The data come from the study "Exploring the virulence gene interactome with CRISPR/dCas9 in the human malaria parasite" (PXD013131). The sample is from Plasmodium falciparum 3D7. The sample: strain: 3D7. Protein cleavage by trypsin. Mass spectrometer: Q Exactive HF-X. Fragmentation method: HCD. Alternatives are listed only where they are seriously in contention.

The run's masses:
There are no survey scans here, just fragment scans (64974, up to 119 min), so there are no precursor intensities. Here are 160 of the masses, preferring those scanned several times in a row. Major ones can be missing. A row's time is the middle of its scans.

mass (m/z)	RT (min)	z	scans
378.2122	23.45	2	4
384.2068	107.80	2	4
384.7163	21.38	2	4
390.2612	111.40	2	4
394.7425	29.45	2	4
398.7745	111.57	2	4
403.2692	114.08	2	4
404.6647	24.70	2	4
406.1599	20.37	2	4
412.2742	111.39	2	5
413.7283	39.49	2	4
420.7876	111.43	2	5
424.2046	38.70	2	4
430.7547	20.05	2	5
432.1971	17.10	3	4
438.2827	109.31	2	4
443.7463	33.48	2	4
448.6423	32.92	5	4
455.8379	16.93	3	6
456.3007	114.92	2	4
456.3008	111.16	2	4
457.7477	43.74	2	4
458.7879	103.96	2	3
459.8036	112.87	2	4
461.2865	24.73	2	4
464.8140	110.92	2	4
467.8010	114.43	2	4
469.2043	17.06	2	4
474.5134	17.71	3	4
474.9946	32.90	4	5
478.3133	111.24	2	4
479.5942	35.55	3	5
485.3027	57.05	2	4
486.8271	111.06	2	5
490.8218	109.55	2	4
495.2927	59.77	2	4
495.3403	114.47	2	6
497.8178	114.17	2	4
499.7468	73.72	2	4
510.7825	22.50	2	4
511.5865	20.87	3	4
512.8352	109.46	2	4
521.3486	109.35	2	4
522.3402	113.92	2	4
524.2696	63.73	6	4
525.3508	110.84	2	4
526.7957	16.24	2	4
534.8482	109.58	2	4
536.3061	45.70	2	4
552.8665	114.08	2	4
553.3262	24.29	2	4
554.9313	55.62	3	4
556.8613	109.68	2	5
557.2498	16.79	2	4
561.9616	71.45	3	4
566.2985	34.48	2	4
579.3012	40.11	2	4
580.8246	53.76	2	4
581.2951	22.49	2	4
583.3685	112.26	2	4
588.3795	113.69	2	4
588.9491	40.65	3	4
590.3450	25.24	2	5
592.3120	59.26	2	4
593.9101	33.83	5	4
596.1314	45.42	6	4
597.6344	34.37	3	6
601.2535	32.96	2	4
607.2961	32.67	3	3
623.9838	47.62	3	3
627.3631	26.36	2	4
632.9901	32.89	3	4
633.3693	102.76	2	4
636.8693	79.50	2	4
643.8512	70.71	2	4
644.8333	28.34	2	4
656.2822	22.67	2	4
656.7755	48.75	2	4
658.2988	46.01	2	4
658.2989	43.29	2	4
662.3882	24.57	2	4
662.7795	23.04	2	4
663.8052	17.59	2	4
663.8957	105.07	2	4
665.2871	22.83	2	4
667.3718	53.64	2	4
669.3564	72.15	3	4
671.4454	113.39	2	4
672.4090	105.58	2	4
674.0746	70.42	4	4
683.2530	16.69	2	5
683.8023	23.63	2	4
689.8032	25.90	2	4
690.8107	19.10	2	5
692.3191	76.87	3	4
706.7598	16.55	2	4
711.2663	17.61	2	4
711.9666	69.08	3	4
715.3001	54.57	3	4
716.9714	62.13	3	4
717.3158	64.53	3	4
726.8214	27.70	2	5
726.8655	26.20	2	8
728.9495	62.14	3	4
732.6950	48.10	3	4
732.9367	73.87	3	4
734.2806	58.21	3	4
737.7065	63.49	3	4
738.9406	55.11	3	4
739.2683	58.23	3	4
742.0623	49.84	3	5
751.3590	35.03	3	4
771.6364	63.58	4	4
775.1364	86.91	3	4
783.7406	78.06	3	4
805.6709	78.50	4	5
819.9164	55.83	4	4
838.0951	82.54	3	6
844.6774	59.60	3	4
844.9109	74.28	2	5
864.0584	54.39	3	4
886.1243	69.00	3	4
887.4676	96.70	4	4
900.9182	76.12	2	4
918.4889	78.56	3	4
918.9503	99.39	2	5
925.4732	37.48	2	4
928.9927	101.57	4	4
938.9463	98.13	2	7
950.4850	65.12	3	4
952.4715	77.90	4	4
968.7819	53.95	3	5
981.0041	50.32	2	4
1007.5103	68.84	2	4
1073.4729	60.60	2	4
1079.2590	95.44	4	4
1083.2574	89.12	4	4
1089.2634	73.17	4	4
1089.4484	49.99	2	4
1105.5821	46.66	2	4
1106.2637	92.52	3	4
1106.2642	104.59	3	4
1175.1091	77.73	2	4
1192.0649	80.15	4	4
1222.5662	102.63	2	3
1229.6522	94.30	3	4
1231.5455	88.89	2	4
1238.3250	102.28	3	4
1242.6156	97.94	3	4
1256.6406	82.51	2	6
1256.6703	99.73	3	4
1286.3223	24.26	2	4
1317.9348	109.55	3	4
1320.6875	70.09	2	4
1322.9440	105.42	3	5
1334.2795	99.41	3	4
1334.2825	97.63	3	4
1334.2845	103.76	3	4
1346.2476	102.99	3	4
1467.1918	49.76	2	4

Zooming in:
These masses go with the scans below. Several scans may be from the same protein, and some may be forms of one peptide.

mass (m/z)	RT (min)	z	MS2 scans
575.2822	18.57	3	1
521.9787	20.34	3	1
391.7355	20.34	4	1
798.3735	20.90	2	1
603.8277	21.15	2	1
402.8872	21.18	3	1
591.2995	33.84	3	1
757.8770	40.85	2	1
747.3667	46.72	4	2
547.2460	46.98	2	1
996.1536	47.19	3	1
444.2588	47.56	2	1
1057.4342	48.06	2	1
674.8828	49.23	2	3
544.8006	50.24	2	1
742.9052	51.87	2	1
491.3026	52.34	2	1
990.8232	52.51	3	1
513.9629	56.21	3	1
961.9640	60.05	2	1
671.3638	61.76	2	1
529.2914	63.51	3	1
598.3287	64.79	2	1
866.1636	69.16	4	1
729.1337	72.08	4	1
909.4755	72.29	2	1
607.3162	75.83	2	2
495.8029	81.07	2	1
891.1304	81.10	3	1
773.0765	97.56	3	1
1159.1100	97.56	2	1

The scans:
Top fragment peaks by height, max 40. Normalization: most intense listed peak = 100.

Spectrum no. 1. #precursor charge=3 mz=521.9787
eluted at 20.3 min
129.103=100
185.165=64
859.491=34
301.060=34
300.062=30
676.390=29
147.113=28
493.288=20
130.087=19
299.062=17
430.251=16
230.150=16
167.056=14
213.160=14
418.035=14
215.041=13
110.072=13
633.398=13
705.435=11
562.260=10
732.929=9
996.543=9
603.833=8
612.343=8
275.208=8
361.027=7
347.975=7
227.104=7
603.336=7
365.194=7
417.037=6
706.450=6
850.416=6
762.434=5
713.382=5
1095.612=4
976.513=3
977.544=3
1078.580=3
Peak assignments: y1+ 147.113 | y2+ 275.208 | y6+ 633.398 | y7+ 762.434 | y8+ 859.491 | y8++ 430.251 | y9+ 996.543 | y10+ 1095.612 | y11++ 612.343 | y12++ 676.390 | y13++ 732.929 | b2+ 213.160 | b6+ 705.435 | y1-H2O+ 129.103 | y1-NH3+ 130.087 | y10-NH3+ 1078.580 | y11-H2O++ 603.336 | y11-NH3++ 603.833 | a2+ 185.165 | int. PE 227.104 | int. TK 230.150 | int. QVH 365.194 | int. KQVH 493.288 | Imm-H 110.072
Best hit: VLKQVHPETGVTKK (0.99)
From: Histone H2B (PF3D7_0714000, Q8IBV7)

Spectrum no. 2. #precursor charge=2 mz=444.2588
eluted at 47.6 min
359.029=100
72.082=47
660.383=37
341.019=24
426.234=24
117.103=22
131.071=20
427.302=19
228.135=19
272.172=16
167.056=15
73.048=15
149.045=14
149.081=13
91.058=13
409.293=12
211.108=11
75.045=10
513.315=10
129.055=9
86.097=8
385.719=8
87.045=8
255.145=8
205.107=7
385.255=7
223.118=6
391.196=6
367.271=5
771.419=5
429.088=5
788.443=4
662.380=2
Peak assignments: y2+ 272.172 | y3+ 385.255 | y4+ 513.315 | y5+ 660.383 | y6+ 788.443 | b2+ 228.135 | y2-NH3+ 255.145 | y6-NH3+ 771.419 | b2-NH3+ 211.108 | Imm-V 72.082 | Imm-L/I 86.097
Best hit: VQFQIPR (0.99)
From: 60S ribosomal protein L3 (PF3D7_1027800, Q8IJC6)

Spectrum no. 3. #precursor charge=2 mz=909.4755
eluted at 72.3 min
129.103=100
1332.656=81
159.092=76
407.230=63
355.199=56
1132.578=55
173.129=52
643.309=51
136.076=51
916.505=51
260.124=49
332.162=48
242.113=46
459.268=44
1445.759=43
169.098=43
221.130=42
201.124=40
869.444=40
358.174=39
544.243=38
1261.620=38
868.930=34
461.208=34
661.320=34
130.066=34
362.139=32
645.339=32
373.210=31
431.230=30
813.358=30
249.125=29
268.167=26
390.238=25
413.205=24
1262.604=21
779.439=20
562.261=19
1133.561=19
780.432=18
Peak assignments: y4+ 459.268 | y5+ 645.339 | y8+ 916.505 | y10+ 1132.578 | y11+ 1261.620 | y12+ 1332.656 | y13+ 1445.759 | b3+ 260.124 | b4+ 373.210 | b3-H2O+ 242.113 | b4-H2O+ 355.199 | Imm-W 159.092
Best hit: SATIIAETDGTLWGVQR (0.99)
From: cGMP-dependent protein kinase (PKG, Q8I719)

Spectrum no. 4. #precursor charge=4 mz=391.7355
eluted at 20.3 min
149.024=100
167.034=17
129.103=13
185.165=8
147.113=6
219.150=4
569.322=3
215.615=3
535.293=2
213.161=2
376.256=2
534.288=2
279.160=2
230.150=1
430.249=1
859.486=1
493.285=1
The same neutral mass as scan 1, in a different charge state and at about the same time. The peaks in common include scan 1's b2+, y1+, y8+ and y8++.
Peak assignments: y1+ 147.113 | y3+ 376.256 | y8+ 859.486 | y8++ 430.249 | b2+ 213.161 | y1-H2O+ 129.103 | a2+ 185.165
Best hit: VLKQVHPETGVTKK (0.90)
From: Histone H2B (PF3D7_0714000, Q8IBV7)

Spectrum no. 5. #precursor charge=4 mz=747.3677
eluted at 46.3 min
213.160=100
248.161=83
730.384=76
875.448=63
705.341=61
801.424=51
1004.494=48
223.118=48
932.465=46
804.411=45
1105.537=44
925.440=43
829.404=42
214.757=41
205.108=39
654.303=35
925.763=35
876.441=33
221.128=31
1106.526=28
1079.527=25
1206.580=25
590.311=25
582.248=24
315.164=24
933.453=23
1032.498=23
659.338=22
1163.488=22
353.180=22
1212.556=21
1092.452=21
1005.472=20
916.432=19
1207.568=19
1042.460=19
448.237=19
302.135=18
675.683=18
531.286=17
Peak assignments: y2+ 248.161 | y5+ 654.303 | y8+ 1042.460 | y10+ 1212.556 | y15++ 916.432 | y24+++ 925.440 | b2+ 213.160 | int. SAPP 353.180
Best hit: VIMSAPPKDDTPIYVM(+15.99)GINHHQYDTK (0.55) / other (0.45)
From: Glyceraldehyde-3-phosphate dehydrogenase (PF3D7_1462800, Q8IKK7), if the peptide is right
Probable second peptide in the scan: ADRDESSPYAAM(+15.99)MAAQDVAAR [z=3] - y5+ 531.286 | y6+ 659.338 | b10+ 1092.452 | b11+ 1163.488

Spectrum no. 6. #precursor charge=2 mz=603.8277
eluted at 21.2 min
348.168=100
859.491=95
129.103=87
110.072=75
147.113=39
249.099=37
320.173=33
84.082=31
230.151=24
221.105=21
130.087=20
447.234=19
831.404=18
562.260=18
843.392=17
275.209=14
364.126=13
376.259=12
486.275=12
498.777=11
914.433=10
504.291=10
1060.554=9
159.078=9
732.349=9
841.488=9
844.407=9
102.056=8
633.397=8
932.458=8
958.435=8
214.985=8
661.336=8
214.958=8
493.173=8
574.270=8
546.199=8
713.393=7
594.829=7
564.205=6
Compared with scan 4, this peptide measures about 357.27 Da lighter. The peaks in common include that scan's y1+, y3+ and y8+.
Peak assignments: y1+ 147.113 | y2+ 275.209 | y3+ 376.259 | y6+ 633.397 | y8+ 859.491 | y9++ 498.777 | b3+ 348.168 | b5+ 574.270 | b8+ 831.404 | b9+ 932.458 | b10+ 1060.554 | y1-H2O+ 129.103 | y1-NH3+ 130.087 | y8-H2O+ 841.488 | b9-H2O+ 914.433 | a3+ 320.173 | p-H2O++ 594.829 | int. TG 159.078 | int. TK 230.151 | Imm-K-NH3 84.082 | Imm-E 102.056 | Imm-H 110.072
Best hit: (-17.03)-QVHPETGVTKK (0.99)
From: Histone H2B (PF3D7_0714000, Q8IBV7)

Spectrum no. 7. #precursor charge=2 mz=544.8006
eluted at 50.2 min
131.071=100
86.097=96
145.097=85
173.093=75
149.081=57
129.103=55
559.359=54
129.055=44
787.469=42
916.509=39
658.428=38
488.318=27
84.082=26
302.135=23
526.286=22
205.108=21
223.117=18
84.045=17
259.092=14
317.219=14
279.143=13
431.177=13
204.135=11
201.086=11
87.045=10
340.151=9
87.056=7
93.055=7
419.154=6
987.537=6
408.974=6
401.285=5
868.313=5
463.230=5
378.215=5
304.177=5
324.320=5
Peak assignments: y3+ 401.285 | y4+ 488.318 | y5+ 559.359 | y6+ 658.428 | y7+ 787.469 | y8+ 916.509 | y9+ 987.537 | b2+ 173.093 | b3+ 302.135 | b4+ 431.177 | a2+ 145.097 | int. AE 201.086 | int. EE 259.092 | Imm-E-H2O 84.045 | Imm-L/I 86.097
Best hit: TAEEVASLIR (0.99)
From: Pre-mRNA-processing-splicing factor 8, putative (PF3D7_0405400, Q8I1X5)

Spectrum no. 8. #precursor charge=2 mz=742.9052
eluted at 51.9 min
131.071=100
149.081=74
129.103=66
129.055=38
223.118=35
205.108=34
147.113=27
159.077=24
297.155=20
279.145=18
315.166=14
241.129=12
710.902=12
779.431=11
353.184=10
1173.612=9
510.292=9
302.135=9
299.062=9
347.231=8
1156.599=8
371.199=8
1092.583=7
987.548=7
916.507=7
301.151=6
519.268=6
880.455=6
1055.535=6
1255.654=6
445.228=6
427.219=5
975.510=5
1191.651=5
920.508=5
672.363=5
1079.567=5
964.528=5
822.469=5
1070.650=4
Peak assignments: y1+ 147.113 | y3+ 347.231 | y4+ 510.292 | y9+ 1055.535 | y10+ 1156.599 | y11+ 1255.654 | b9+ 975.510 | y1-H2O+ 129.103 | y8-CH4SO+ 920.508 | y9-H2O++ 519.268 | p-CH4SO++ 710.902
Best hit: KTVTAM(+15.99)DIVYSLK (0.90)
From: Histone H4 (PF3D7_1105000, Q8IIV2)

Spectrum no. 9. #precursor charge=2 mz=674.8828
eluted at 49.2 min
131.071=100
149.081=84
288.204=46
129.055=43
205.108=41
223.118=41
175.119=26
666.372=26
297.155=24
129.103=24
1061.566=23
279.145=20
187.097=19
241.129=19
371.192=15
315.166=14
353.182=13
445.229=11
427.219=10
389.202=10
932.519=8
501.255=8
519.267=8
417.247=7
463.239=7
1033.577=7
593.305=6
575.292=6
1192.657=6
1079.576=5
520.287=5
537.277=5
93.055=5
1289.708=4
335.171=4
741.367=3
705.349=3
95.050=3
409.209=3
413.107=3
Peak assignments: y1+ 175.119 | y2+ 288.204 | y3+ 417.247 | y9+ 1079.576 | y10+ 1192.657 | b8+ 932.519 | b9+ 1061.566 | a9+ 1033.577 | p-NH3++ 666.372
Best hit: RISGLIYEEIR (0.99)
From: Histone H4 (PF3D7_1105000, Q8IIV2)

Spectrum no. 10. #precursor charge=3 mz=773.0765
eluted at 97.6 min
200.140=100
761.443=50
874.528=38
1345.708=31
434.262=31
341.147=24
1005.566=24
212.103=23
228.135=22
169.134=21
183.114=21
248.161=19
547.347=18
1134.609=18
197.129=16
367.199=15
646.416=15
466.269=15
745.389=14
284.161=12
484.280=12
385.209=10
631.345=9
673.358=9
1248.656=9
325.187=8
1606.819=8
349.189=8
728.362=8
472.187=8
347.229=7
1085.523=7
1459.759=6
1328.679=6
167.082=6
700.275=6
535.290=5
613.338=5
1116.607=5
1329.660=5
Peak assignments: y2+ 248.161 | y3+ 347.229 | y4+ 434.262 | y5+ 547.347 | y6+ 646.416 | y7+ 761.443 | y8+ 874.528 | y9+ 1005.566 | y10+ 1134.609 | y11+ 1248.656 | y12+ 1345.708 | y12++ 673.358 | y13+ 1459.759 | y14+ 1606.819 | b2+ 228.135 | b3+ 325.187 | y10-H2O+ 1116.607 | y12-NH3+ 1328.679 | a2+ 200.140 | int. PV-CO 169.134 | int. PV 197.129 | int. NP 212.103 | int. PVS 284.161 | int. PNE 341.147 | int. PVST 385.209 | int. PNEM 472.187 | int. PVSTV 484.280 | int. PVSTVF 631.345
Best hit: NLPVSTVFNPNEMIDVISVTK (0.99)
From: 60S ribosomal protein L3 (PF3D7_1027800, Q8IJC6)

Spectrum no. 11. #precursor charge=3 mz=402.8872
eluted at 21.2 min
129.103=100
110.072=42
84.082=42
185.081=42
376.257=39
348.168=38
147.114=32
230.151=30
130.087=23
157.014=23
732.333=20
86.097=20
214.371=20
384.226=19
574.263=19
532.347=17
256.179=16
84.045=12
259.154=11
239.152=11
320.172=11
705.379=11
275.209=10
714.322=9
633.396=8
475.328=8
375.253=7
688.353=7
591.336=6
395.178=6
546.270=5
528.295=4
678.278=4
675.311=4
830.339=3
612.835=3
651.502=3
The same neutral mass as scan 6, in a different charge state and at about the same time. Recurring here: scan 6's b3+, b5+, y1+, y2+, y3+ and y6+.
Peak assignments: y1+ 147.114 | y2+ 275.209 | y3+ 376.257 | y4+ 475.328 | y5+ 532.347 | y6+ 633.396 | b3+ 348.168 | b5+ 574.263 | b6+ 675.311 | b7+ 732.333 | y1-H2O+ 129.103 | y1-NH3+ 130.087 | b7-H2O+ 714.322 | a1+ 84.045 | a3+ 320.172 | a5+ 546.270 | int. TK 230.151 | Imm-K-NH3 84.082 | Imm-H 110.072
Best hit: (-17.03)-QVHPETGVTKK (0.99)
From: Histone H2B (PF3D7_0714000, Q8IBV7)

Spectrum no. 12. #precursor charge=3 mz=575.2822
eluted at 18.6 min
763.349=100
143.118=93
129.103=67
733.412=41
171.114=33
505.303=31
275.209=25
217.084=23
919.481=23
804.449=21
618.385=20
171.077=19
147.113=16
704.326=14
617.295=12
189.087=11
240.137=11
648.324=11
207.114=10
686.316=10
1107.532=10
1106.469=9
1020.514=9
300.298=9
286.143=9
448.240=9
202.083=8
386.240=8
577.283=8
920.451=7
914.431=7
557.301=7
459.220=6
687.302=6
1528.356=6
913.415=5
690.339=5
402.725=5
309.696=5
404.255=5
Peak assignments: y1+ 147.113 | y2+ 275.209 | y3+ 404.255 | y4+ 505.303 | y5+ 618.385 | y5++ 309.696 | y6+ 733.412 | y7+ 804.449 | y7++ 402.725 | y8+ 919.481 | y9+ 1020.514 | y13++ 690.339 | b2+ 217.084 | b4+ 459.220 | b6+ 617.295 | b7+ 704.326 | b11+ 1106.469 | y1-H2O+ 129.103 | y3-H2O+ 386.240 | b7-H2O+ 686.316 | b7-NH3+ 687.302 | a2+ 189.087 | int. NS 202.083
Best hit: TDKNSASTDADITEKK (0.99)
From: 60S ribosomal protein L3 (PF3D7_1027800, Q8IJC6)

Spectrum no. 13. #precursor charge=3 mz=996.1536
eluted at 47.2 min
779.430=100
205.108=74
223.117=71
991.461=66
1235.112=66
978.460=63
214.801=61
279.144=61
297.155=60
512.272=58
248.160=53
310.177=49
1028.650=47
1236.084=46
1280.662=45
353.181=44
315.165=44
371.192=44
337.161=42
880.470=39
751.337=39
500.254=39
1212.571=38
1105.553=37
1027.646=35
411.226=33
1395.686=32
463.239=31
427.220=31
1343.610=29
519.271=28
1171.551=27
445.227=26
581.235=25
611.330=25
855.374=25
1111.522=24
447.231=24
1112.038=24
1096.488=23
Peak assignments: y2+ 248.160 | y10+ 1212.571 | y11+ 1343.610 | y21++ 1235.112 | b4+ 447.231 | b11+ 1171.551 | b5-H2O+ 500.254
Best hit: VIM(+15.99)SAPPKDDTPIYVMGINHHQYDTK (0.60) / other (0.40)
From: Glyceraldehyde-3-phosphate dehydrogenase (PF3D7_1462800, Q8IKK7), if the peptide is right

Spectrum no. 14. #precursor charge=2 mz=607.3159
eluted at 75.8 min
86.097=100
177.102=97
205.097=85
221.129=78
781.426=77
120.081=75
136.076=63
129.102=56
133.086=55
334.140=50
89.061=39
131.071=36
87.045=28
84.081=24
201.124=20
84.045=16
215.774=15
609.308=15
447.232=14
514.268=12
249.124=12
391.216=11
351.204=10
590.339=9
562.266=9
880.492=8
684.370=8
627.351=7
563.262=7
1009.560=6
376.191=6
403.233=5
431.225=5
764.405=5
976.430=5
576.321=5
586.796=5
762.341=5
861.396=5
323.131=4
Peak assignments: y3+ 351.204 | y4+ 514.268 | y5+ 627.351 | y6+ 684.370 | y7+ 781.426 | y7++ 391.216 | y8+ 880.492 | b2+ 205.097 | b3+ 334.140 | y1-H2O+ 129.102 | y7-NH3+ 764.405 | a2+ 177.102 | Imm-E-H2O 84.045 | Imm-K-NH3 84.081 | Imm-L/I 86.097 | Imm-F 120.081 | Imm-Y 136.076
Best hit: GFEVPGLYGFK (0.99)
From: Succinate dehydrogenase subunit 4, putative (PF3D7_1010300, Q8IJU2)

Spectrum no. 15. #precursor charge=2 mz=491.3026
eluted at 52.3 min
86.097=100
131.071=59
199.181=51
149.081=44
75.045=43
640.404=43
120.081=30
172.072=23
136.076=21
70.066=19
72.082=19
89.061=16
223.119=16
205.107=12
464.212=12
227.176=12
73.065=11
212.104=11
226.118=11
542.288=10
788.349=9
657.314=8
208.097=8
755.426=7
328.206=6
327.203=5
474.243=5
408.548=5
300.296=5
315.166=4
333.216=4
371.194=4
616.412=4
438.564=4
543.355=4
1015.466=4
Peak assignments: y3+ 333.216 | y5+ 543.355 | y6+ 640.404 | y7+ 755.426 | b2+ 227.176 | a2+ 199.181 | Imm-P 70.066 | Imm-V 72.082 | Imm-L/I 86.097
Best hit: LLDPPLVSK (0.98)
From: cGMP-dependent protein kinase (PKG, Q8I719)

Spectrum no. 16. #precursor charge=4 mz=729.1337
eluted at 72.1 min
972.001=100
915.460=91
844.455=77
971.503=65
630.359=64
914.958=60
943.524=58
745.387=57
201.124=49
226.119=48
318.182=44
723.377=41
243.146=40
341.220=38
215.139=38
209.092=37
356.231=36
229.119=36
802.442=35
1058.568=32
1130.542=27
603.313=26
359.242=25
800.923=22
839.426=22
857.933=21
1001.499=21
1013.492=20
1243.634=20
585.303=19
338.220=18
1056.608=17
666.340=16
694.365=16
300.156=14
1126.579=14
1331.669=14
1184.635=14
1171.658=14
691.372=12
Peak assignments: y7+ 630.359 | y8+ 745.387 | y9+ 844.455 | y10+ 943.524 | y11+ 1056.608 | b3+ 318.182 | b6+ 603.313 | b6-H2O+ 585.303 | int. EGL 300.156 | int. QLV 341.220
Best hit: FGIVEGLMTTVHASTANQLVVDGPSKGGK (0.90)
From: Glyceraldehyde-3-phosphate dehydrogenase (PF3D7_1462800, Q8IKK7)
Probable second peptide in the scan: NKLNDLEDALQQAKEDLAR [z=3] - b2+ 243.146 | b3+ 356.231 | y3+ 359.242 | y7+ 802.442 | b9+ 1013.492 | y9+ 1058.568 | b10+ 1126.579

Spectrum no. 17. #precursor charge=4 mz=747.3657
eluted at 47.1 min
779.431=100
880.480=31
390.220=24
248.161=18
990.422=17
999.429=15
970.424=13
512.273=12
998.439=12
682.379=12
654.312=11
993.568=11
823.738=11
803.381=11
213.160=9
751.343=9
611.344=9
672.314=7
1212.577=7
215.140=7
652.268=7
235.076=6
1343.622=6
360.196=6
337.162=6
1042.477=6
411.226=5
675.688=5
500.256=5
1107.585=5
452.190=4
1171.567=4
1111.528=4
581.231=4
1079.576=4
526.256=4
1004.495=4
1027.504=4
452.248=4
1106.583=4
Peak assignments: y2+ 248.161 | y4+ 526.256 | y5+ 654.312 | y8+ 1042.477 | y10+ 1212.577 | y11+ 1343.622 | y11++ 672.314 | y13++ 803.381 | y21+++ 823.738 | b2+ 213.160 | b3+ 360.196 | b11+ 1171.567 | b5-H2O+ 500.256
Best hit: VIM(+15.99)SAPPKDDTPIYVMGINHHQYDTK (0.90)
From: Glyceraldehyde-3-phosphate dehydrogenase (PF3D7_1462800, Q8IKK7)

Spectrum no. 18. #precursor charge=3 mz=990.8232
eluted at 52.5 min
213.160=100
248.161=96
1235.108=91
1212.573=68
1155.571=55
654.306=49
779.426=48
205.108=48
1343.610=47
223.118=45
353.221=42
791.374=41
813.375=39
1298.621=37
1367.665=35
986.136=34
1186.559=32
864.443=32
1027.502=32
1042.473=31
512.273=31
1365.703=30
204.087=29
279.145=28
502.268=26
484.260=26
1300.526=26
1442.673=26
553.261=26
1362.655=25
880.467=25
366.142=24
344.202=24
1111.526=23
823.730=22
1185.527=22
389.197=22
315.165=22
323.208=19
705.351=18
Against scan 17, the neutral mass is about 15.99 Da lighter. Shared peaks include that scan's b2+, y2+, y5+, y8+, y10+ and y11+. Moved by the same mass: that scan's b3+ to 344.202, b11+ to 1155.571.
Peak assignments: y2+ 248.161 | y5+ 654.306 | y6+ 791.374 | y8+ 1042.473 | y10+ 1212.573 | y11+ 1343.610 | y12+ 1442.673 | y20++ 1186.559 | y21++ 1235.108 | b2+ 213.160 | b3+ 344.202 | b5+ 502.268 | b11+ 1155.571 | b13+ 1365.703 | b5-H2O+ 484.260 | int. PPK 323.208 | int. PPKDD 553.261
Best hit: VIMSAPPKDDTPIYVMGINHHQYDTK (0.99)
From: Glyceraldehyde-3-phosphate dehydrogenase (PF3D7_1462800, Q8IKK7)

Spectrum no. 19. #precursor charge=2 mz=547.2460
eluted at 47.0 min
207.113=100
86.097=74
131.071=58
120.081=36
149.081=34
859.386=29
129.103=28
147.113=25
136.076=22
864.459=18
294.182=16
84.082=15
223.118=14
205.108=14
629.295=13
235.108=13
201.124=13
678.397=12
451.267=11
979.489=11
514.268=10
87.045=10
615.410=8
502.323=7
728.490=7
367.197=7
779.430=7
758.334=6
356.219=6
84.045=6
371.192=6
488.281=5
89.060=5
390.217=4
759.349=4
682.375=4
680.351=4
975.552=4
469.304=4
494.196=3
Peak assignments: y1+ 147.113 | y2+ 294.182 | y4+ 514.268 | y5+ 629.295 | y6+ 758.334 | y7+ 859.386 | b2+ 235.108 | y1-H2O+ 129.103 | a2+ 207.113 | Imm-E-H2O 84.045 | Imm-K-NH3 84.082 | Imm-F 120.081 | Imm-Y 136.076
Best hit: SFTEDGYFK (0.99)
From: Acyl-CoA synthetase (PF3D7_0731600, Q8I6Z1)

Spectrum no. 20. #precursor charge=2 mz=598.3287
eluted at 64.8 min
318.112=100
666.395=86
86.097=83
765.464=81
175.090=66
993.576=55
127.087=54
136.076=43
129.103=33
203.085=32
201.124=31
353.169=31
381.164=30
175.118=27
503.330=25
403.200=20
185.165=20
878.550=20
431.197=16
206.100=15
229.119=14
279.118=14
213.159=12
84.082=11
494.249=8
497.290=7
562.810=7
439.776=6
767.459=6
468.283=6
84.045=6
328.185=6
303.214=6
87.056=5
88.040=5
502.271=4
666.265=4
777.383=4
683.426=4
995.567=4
Peak assignments: y1+ 175.118 | y2+ 303.214 | y4+ 503.330 | y5+ 666.395 | y6+ 765.464 | y7+ 878.550 | y7++ 439.776 | y8+ 993.576 | y8++ 497.290 | y9++ 562.810 | b2+ 203.085 | b3+ 318.112 | b4+ 431.197 | b9-H2O++ 502.271 | a2+ 175.090 | a4+ 403.200 | int. IV-CO 185.165 | int. SL 201.124 | int. IV 213.159 | int. DI 229.119 | int. DIV 328.185 | Imm-K-NH3 84.082 | Imm-L/I 86.097 | Imm-D 88.040 | Imm-Y 136.076
Best hit: AMDIVYSLKR (0.99)
From: Histone H4 (PF3D7_1105000, Q8IIV2)

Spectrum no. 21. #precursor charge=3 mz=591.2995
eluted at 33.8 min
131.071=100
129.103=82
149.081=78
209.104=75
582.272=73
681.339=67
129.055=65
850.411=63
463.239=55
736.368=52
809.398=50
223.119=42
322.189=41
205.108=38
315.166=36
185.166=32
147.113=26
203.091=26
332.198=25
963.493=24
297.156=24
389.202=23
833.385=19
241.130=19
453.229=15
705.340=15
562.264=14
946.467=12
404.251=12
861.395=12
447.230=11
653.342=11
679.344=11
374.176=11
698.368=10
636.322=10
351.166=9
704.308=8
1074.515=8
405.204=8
Peak assignments: y1+ 147.113 | y3+ 404.251 | y6+ 679.344 | y7+ 736.368 | y8+ 850.411 | y9+ 963.493 | b2+ 209.104 | b3+ 322.189 | b4+ 453.229 | b5+ 582.272 | b6+ 681.339 | b7+ 809.398 | b7++ 405.204 | y1-H2O+ 129.103 | y8-NH3+ 833.385 | y9-NH3+ 946.467 | a6+ 653.342 | int. IME 374.176
Best hit: AHIMEVQINGGSMKEK (0.99)
From: 60S ribosomal protein L3 (PF3D7_1027800, Q8IJC6)

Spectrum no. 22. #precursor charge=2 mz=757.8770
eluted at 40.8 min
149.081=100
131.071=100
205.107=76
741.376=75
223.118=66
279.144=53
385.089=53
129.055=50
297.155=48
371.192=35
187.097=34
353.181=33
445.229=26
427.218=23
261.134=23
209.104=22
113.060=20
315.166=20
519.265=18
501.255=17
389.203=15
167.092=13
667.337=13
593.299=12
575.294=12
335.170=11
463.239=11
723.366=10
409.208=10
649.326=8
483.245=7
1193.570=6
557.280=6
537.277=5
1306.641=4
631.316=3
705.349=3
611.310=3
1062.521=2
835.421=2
Peak assignments: y10+ 1062.521 | y11+ 1193.570 | y12+ 1306.641 | b2+ 209.104
Best hit: AHIMEVQINGGSMK (0.60) / other (0.40)
From: 60S ribosomal protein L3 (PF3D7_1027800, Q8IJC6), if the peptide is right

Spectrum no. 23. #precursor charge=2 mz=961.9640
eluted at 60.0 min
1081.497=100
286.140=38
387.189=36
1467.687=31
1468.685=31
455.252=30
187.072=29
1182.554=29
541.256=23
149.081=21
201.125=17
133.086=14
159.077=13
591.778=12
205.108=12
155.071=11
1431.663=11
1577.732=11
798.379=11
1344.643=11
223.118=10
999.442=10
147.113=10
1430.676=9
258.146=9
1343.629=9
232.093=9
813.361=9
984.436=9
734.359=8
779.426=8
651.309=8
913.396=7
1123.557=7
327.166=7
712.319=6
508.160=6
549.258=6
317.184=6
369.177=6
Peak assignments: y1+ 147.113 | y6+ 734.359 | y9+ 1123.557 | y11+ 1343.629 | y12+ 1430.676 | y13+ 1577.732 | b3+ 232.093 | b4-H2O+ 327.166 | y11+ isotope 1344.643
Best hit: SGSIFSGYFLEKENTDK with an M+1 precursor (0.90)
From: Acyl-CoA synthetase (PF3D7_0731600, Q8I6Z1)

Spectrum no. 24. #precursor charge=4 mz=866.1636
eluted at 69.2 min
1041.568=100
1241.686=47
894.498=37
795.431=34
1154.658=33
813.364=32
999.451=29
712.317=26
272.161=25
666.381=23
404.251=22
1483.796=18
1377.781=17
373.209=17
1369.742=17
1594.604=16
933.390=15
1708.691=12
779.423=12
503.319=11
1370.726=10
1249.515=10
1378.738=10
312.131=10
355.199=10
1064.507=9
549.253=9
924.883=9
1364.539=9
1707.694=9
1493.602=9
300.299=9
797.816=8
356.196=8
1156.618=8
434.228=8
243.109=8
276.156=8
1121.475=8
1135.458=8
Peak assignments: y2+ 276.156 | y3+ 404.251 | y4+ 503.319 | y5+ 666.381 | y6+ 795.431 | y7+ 894.498 | y8+ 1041.568 | y9+ 1154.658 | y10+ 1241.686 | y11+ 1369.742 | y12+ 1483.796 | b3+ 272.161 | b4+ 373.209 | b16++ 933.390 | b4-H2O+ 355.199 | b16-NH3++ 924.883 | int. NQ 243.109 | int. INQ 356.196
Best hit: TGITEDNYNDRLNDEDINQSIFVEYVKEK (0.99)
From: Acyl-CoA synthetase (PF3D7_0731600, Q8I6Z1)

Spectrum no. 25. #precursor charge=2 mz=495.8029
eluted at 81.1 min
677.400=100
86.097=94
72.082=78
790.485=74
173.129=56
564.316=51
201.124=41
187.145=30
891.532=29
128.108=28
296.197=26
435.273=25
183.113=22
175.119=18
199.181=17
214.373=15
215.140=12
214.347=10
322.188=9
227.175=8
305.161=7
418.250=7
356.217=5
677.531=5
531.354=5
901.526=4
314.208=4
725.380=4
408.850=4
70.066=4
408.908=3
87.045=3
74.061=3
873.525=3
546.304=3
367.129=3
Peak assignments: y1+ 175.119 | y2+ 322.188 | y3+ 435.273 | y4+ 564.316 | y5+ 677.400 | y6+ 790.485 | b2+ 201.124 | b3+ 314.208 | y2-NH3+ 305.161 | y3-NH3+ 418.250 | y4-H2O+ 546.304 | b2-H2O+ 183.113 | b3-H2O+ 296.197 | a2+ 173.129 | int. LI-CO 199.181 | int. LI 227.175 | int. LIQ(+0.98) 356.217 | Imm-L/I 86.097
Best hit: ISLIQ(+0.98)IFR (0.99)
From: Pre-mRNA-processing-splicing factor 8, putative (PF3D7_0405400, Q8I1X5)

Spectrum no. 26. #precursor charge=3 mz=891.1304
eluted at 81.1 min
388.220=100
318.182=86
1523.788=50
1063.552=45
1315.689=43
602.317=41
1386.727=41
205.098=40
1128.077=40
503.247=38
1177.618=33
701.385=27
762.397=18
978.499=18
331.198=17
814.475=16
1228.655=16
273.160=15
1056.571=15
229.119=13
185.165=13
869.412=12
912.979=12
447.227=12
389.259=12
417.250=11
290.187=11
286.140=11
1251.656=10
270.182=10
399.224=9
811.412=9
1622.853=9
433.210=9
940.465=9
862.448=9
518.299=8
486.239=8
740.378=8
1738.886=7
Compared with scan 16, the neutral mass is about 242.14 Da lighter. The peaks in common include that scan's b3+. Shifted by that mass: scan 16's y7+ to 388.220 (y4+ here), y8+ to 503.247 (y5+ here), y9+ to 602.317 (y6+ here), y10+ to 701.385 (y7+ here), y11+ to 814.475 (y8+ here).
Peak assignments: y3+ 331.198 | y4+ 388.220 | y5+ 503.247 | y6+ 602.317 | y7+ 701.385 | y8+ 814.475 | y10+ 1056.571 | y12+ 1228.655 | y13+ 1315.689 | y14+ 1386.727 | y15+ 1523.788 | y15++ 762.397 | y16+ 1622.853 | y17++ 862.448 | y18++ 912.979 | y19++ 978.499 | y21++ 1063.552 | y22++ 1128.077 | y23++ 1177.618 | b2+ 205.098 | b3+ 318.182 | b4+ 417.250 | y8-NH3++ 399.224 | a3+ 290.187 | a4+ 389.259 | int. VE 229.119 | int. GIV 270.182 | int. VEG 286.140 | int. MTTV 433.210 | int. LMTT 447.227
Best hit: FGIVEGLMTTVHASTANQLVVDGPSK (0.99)
From: Glyceraldehyde-3-phosphate dehydrogenase (PF3D7_1462800, Q8IKK7)

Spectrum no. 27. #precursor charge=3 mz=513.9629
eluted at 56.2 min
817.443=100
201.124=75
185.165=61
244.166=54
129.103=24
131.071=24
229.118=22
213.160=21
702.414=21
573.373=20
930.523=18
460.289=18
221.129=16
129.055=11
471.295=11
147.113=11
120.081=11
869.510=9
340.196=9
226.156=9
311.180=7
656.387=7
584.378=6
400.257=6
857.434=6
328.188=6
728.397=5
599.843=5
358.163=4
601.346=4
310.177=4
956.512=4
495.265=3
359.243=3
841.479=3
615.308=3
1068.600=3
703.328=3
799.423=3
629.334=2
Peak assignments: y1+ 147.113 | y2+ 244.166 | y4+ 400.257 | y5+ 471.295 | y6+ 584.378 | y9+ 869.510 | y12++ 599.843 | y13++ 656.387 | b2+ 229.118 | b7+ 728.397 | b8+ 857.434 | b9+ 956.512 | y1-H2O+ 129.103 | y2-H2O+ 226.156 | a2+ 201.124
Best hit: DLLNSKGEVLAGVPK (0.99)
From: Acyl-CoA synthetase (PF3D7_0731600, Q8I6Z1)

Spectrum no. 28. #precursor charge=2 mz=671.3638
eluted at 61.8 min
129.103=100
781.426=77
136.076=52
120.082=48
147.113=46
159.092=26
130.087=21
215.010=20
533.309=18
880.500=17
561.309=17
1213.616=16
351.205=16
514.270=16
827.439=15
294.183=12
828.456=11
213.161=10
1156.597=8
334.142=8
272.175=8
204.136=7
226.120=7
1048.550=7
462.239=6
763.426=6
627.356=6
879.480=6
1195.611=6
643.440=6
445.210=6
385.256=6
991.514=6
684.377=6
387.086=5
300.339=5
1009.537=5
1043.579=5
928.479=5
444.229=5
Against scan 14, this peptide measures about 128.10 Da heavier. The peaks in common include that scan's y3+, y4+, y5+, y6+, y7+ and y8+. Moved by the same mass: scan 14's b3+ to 462.239 (b4+ here).
Peak assignments: y1+ 147.113 | y2+ 294.183 | y3+ 351.205 | y4+ 514.270 | y5+ 627.356 | y6+ 684.377 | y7+ 781.426 | y8+ 880.500 | y9+ 1009.537 | y10+ 1156.597 | y11+ 1213.616 | b4+ 462.239 | b5+ 561.309 | b8+ 828.456 | b9+ 991.514 | b10+ 1048.550 | b11+ 1195.611 | y1-H2O+ 129.103 | y1-NH3+ 130.087 | b4-H2O+ 444.229 | b4-NH3+ 445.210 | a5+ 533.309 | int. GFE 334.142 | Imm-F 120.082 | Imm-Y 136.076
Best hit: KGFEVPGLYGFK (0.99)
From: Succinate dehydrogenase subunit 4, putative (PF3D7_1010300, Q8IJU2)

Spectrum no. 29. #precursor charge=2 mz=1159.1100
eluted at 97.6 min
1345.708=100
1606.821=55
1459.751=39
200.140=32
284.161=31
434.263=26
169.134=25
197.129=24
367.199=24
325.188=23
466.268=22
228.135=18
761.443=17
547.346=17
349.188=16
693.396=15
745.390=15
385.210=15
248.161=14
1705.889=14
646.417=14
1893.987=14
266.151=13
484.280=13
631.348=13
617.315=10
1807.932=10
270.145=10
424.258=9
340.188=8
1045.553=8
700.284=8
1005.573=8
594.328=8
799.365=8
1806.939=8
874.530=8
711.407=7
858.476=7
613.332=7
The same neutral mass as scan 10, at another charge and at about the same time. Recurring here: scan 10's y5+, y6+, y7+, y8+, y9+, y12+, y13+ and y14+.
Peak assignments: y2+ 248.161 | y4+ 434.263 | y5+ 547.346 | y6+ 646.417 | y7+ 761.443 | y8+ 874.530 | y9+ 1005.573 | y12+ 1345.708 | y13+ 1459.751 | y14+ 1606.821 | y15+ 1705.889 | y16+ 1806.939 | y19++ 1045.553 | b2+ 228.135 | b3+ 325.188 | b4+ 424.258 | b7+ 711.407 | b8+ 858.476 | b6-H2O+ 594.328 | b7-H2O+ 693.396 | a2+ 200.140 | int. PV-CO 169.134 | int. PV 197.129 | int. PVS-H2O 266.151 | int. PVS 284.161 | int. PVST 385.210 | int. PVSTV 484.280 | int. PVSTVF 631.348 | y16+ isotope 1807.932
Best hit: NLPVSTVFNPNEMIDVISVTK (0.99)
From: 60S ribosomal protein L3 (PF3D7_1027800, Q8IJC6)

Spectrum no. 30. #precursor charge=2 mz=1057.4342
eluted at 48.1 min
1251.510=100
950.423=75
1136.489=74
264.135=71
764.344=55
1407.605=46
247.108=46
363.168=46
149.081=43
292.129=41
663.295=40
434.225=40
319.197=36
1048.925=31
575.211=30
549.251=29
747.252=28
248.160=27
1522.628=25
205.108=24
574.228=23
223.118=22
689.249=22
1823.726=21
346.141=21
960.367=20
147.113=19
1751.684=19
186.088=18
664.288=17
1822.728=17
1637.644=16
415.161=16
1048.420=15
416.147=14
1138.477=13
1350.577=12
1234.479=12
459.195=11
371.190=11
Peak assignments: y1+ 147.113 | y2+ 248.160 | y3+ 319.197 | y4+ 434.225 | y5+ 549.251 | y6+ 664.288 | y14+ 1522.628 | y15+ 1637.644 | y16+ 1751.684 | y17+ 1822.728 | b2+ 292.129 | b3+ 363.168 | y11-H2O+ 1234.479 | b3-NH3+ 346.141 | b4-H2O+ 459.195 | b5-H2O+ 574.228 | b5-NH3+ 575.211 | b6-NH3+ 689.249 | b9-NH3+ 960.367 | a2+ 264.135 | p-H2O++ 1048.420 | p-NH3++ 1048.925 | int. AN 186.088 | y17+ isotope 1823.726
Best hit: QYANDNGVDGEWTDDDATK (0.75) / other (0.25)

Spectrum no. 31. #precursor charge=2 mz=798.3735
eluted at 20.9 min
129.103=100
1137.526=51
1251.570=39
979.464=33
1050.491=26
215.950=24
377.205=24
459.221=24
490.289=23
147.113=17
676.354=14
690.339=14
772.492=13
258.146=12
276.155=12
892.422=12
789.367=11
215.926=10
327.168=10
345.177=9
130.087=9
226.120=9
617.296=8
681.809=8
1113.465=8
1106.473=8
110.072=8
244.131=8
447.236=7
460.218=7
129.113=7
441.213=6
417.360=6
Compared with scan 12, this peptide measures about 128.09 Da lighter. Shared peaks include scan 12's b4+, b6+, b11+ and y1+. Moved by the same mass: scan 12's y3+ to 276.155 (y2+ here), y4+ to 377.205 (y3+ here), y5+ to 490.289 (y4+ here), y7+ to 676.354 (y6+ here), y9+ to 892.422 (y8+ here).
Peak assignments: y1+ 147.113 | y2+ 276.155 | y3+ 377.205 | y4+ 490.289 | y6+ 676.354 | y8+ 892.422 | y9+ 979.464 | y10+ 1050.491 | y11+ 1137.526 | y12+ 1251.570 | y13++ 690.339 | b3+ 345.177 | b4+ 459.221 | b6+ 617.296 | b11+ 1106.473 | y1-H2O+ 129.103 | y1-NH3+ 130.087 | y2-H2O+ 258.146 | b3-H2O+ 327.168 | b4-H2O+ 441.213 | p-H2O++ 789.367 | int. DK 244.131
Best hit: TDKNSASTDADITEK (0.99)
From: 60S ribosomal protein L3 (PF3D7_1027800, Q8IJC6)

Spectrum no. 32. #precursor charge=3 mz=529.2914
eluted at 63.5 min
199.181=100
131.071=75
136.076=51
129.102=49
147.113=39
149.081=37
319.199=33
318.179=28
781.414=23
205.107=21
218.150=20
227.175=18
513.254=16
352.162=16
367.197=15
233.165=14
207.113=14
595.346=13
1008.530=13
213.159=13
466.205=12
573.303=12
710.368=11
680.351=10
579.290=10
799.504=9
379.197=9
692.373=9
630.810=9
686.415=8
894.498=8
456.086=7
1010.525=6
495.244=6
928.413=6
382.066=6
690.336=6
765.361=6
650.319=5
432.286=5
Peak assignments: y1+ 147.113 | y2+ 218.150 | y3+ 319.199 | y4+ 432.286 | y5+ 595.346 | y6+ 710.368 | y7+ 781.414 | y8+ 894.498 | y9+ 1008.530 | y10++ 573.303 | y11++ 630.810 | y12++ 680.351 | b2+ 227.175 | b6+ 692.373 | y1-H2O+ 129.102 | a2+ 199.181 | int. IV 213.159 | int. VDH 352.162 | int. VDHN 466.205 | Imm-Y 136.076
Best hit: LIVDHNIADYITAK (0.99)
From: Pre-mRNA-processing-splicing factor 8, putative (PF3D7_0405400, Q8I1X5)

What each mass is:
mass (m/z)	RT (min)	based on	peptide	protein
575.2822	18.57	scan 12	TDKNSASTDADITEKK	60S ribosomal protein L3 (Q8IJC6)
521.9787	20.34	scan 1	VLKQVHPETGVTKK	Histone H2B (Q8IBV7)
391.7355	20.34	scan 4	VLKQVHPETGVTKK	Histone H2B (Q8IBV7)
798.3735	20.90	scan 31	TDKNSASTDADITEK	60S ribosomal protein L3 (Q8IJC6)
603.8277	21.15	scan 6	(-17.03)-QVHPETGVTKK	Histone H2B (Q8IBV7)
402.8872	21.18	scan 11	(-17.03)-QVHPETGVTKK	Histone H2B (Q8IBV7)
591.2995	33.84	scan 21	AHIMEVQINGGSMKEK	60S ribosomal protein L3 (Q8IJC6)
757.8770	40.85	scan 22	AHIMEVQINGGSMK (uncertain)	60S ribosomal protein L3 (Q8IJC6), if the peptide is right
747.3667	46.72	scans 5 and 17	VIM(+15.99)SAPPKDDTPIYVMGINHHQYDTK	Glyceraldehyde-3-phosphate dehydrogenase (Q8IKK7)
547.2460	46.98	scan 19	SFTEDGYFK	Acyl-CoA synthetase (Q8I6Z1)
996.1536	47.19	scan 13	VIM(+15.99)SAPPKDDTPIYVMGINHHQYDTK (uncertain)	Glyceraldehyde-3-phosphate dehydrogenase (Q8IKK7), if the peptide is right
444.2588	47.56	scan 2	VQFQIPR	60S ribosomal protein L3 (Q8IJC6)
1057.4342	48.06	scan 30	QYANDNGVDGEWTDDDATK (uncertain)	-
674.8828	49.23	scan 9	RISGLIYEEIR	Histone H4 (Q8IIV2)
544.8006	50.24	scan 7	TAEEVASLIR	Pre-mRNA-processing-splicing factor 8, putative (Q8I1X5)
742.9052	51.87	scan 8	KTVTAM(+15.99)DIVYSLK	Histone H4 (Q8IIV2)
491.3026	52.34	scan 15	LLDPPLVSK	PKG
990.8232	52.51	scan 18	VIMSAPPKDDTPIYVMGINHHQYDTK	Glyceraldehyde-3-phosphate dehydrogenase (Q8IKK7)
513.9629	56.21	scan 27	DLLNSKGEVLAGVPK	Acyl-CoA synthetase (Q8I6Z1)
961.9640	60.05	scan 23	SGSIFSGYFLEKENTDK with an M+1 precursor	Acyl-CoA synthetase (Q8I6Z1)
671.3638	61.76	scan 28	KGFEVPGLYGFK	Succinate dehydrogenase subunit 4, putative (Q8IJU2)
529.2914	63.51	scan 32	LIVDHNIADYITAK	Pre-mRNA-processing-splicing factor 8, putative (Q8I1X5)
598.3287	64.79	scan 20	AMDIVYSLKR	Histone H4 (Q8IIV2)
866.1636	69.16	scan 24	TGITEDNYNDRLNDEDINQSIFVEYVKEK	Acyl-CoA synthetase (Q8I6Z1)
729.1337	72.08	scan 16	FGIVEGLMTTVHASTANQLVVDGPSKGGK	Glyceraldehyde-3-phosphate dehydrogenase (Q8IKK7)
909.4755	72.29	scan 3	SATIIAETDGTLWGVQR	PKG
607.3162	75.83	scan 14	GFEVPGLYGFK	Succinate dehydrogenase subunit 4, putative (Q8IJU2)
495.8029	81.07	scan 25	ISLIQ(+0.98)IFR	Pre-mRNA-processing-splicing factor 8, putative (Q8I1X5)
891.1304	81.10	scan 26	FGIVEGLMTTVHASTANQLVVDGPSK	Glyceraldehyde-3-phosphate dehydrogenase (Q8IKK7)
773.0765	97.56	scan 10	NLPVSTVFNPNEMIDVISVTK	60S ribosomal protein L3 (Q8IJC6)
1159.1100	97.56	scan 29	NLPVSTVFNPNEMIDVISVTK	60S ribosomal protein L3 (Q8IJC6)

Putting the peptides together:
- Scans 1, 4, 6 and 11: 2 peptides of Histone H2B (PF3D7_0714000, Q8IBV7). These scans cover residues 41-54 of its 123 residues.
- Scans 2, 10, 12, 21, 29 and 31: 5 peptides of 60S ribosomal protein L3 (PF3D7_1027800, Q8IJC6). These scans cover residues 173-188, 199-219, 257-263 and 286-301 of its 386 residues. Scan 22 may belong here too.
- Scans 3 and 15: 2 peptides of cGMP-dependent protein kinase (PKG, Q8I719). These scans cover residues 133-149 and 810-818 of its 853 residues.
- Scans 7, 25 and 32: 3 peptides of Pre-mRNA-processing-splicing factor 8, putative (PF3D7_0405400, Q8I1X5). These scans cover residues 1546-1559, 2227-2234 and 2538-2547 of its 3136 residues.
- Scans 8, 9 and 20: 3 peptides of Histone H4 (PF3D7_1105000, Q8IIV2). These scans cover residues 46-56 and 80-93 of its 103 residues.
- Scans 14 and 28: 2 peptides of Succinate dehydrogenase subunit 4, putative (PF3D7_1010300, Q8IJU2). These scans cover residues 12-23 of its 118 residues.
- Scans 16, 17, 18 and 26: 3 peptides of Glyceraldehyde-3-phosphate dehydrogenase (PF3D7_1462800, Q8IKK7). These scans cover residues 119-144 and 169-197 of its 337 residues. Scans 5 and 13 may belong here too.
- Scans 19, 23, 24 and 27: 4 peptides of Acyl-CoA synthetase (PF3D7_0731600, Q8I6Z1). These scans cover residues 372-386, 532-557 and 641-669 of its 811 residues.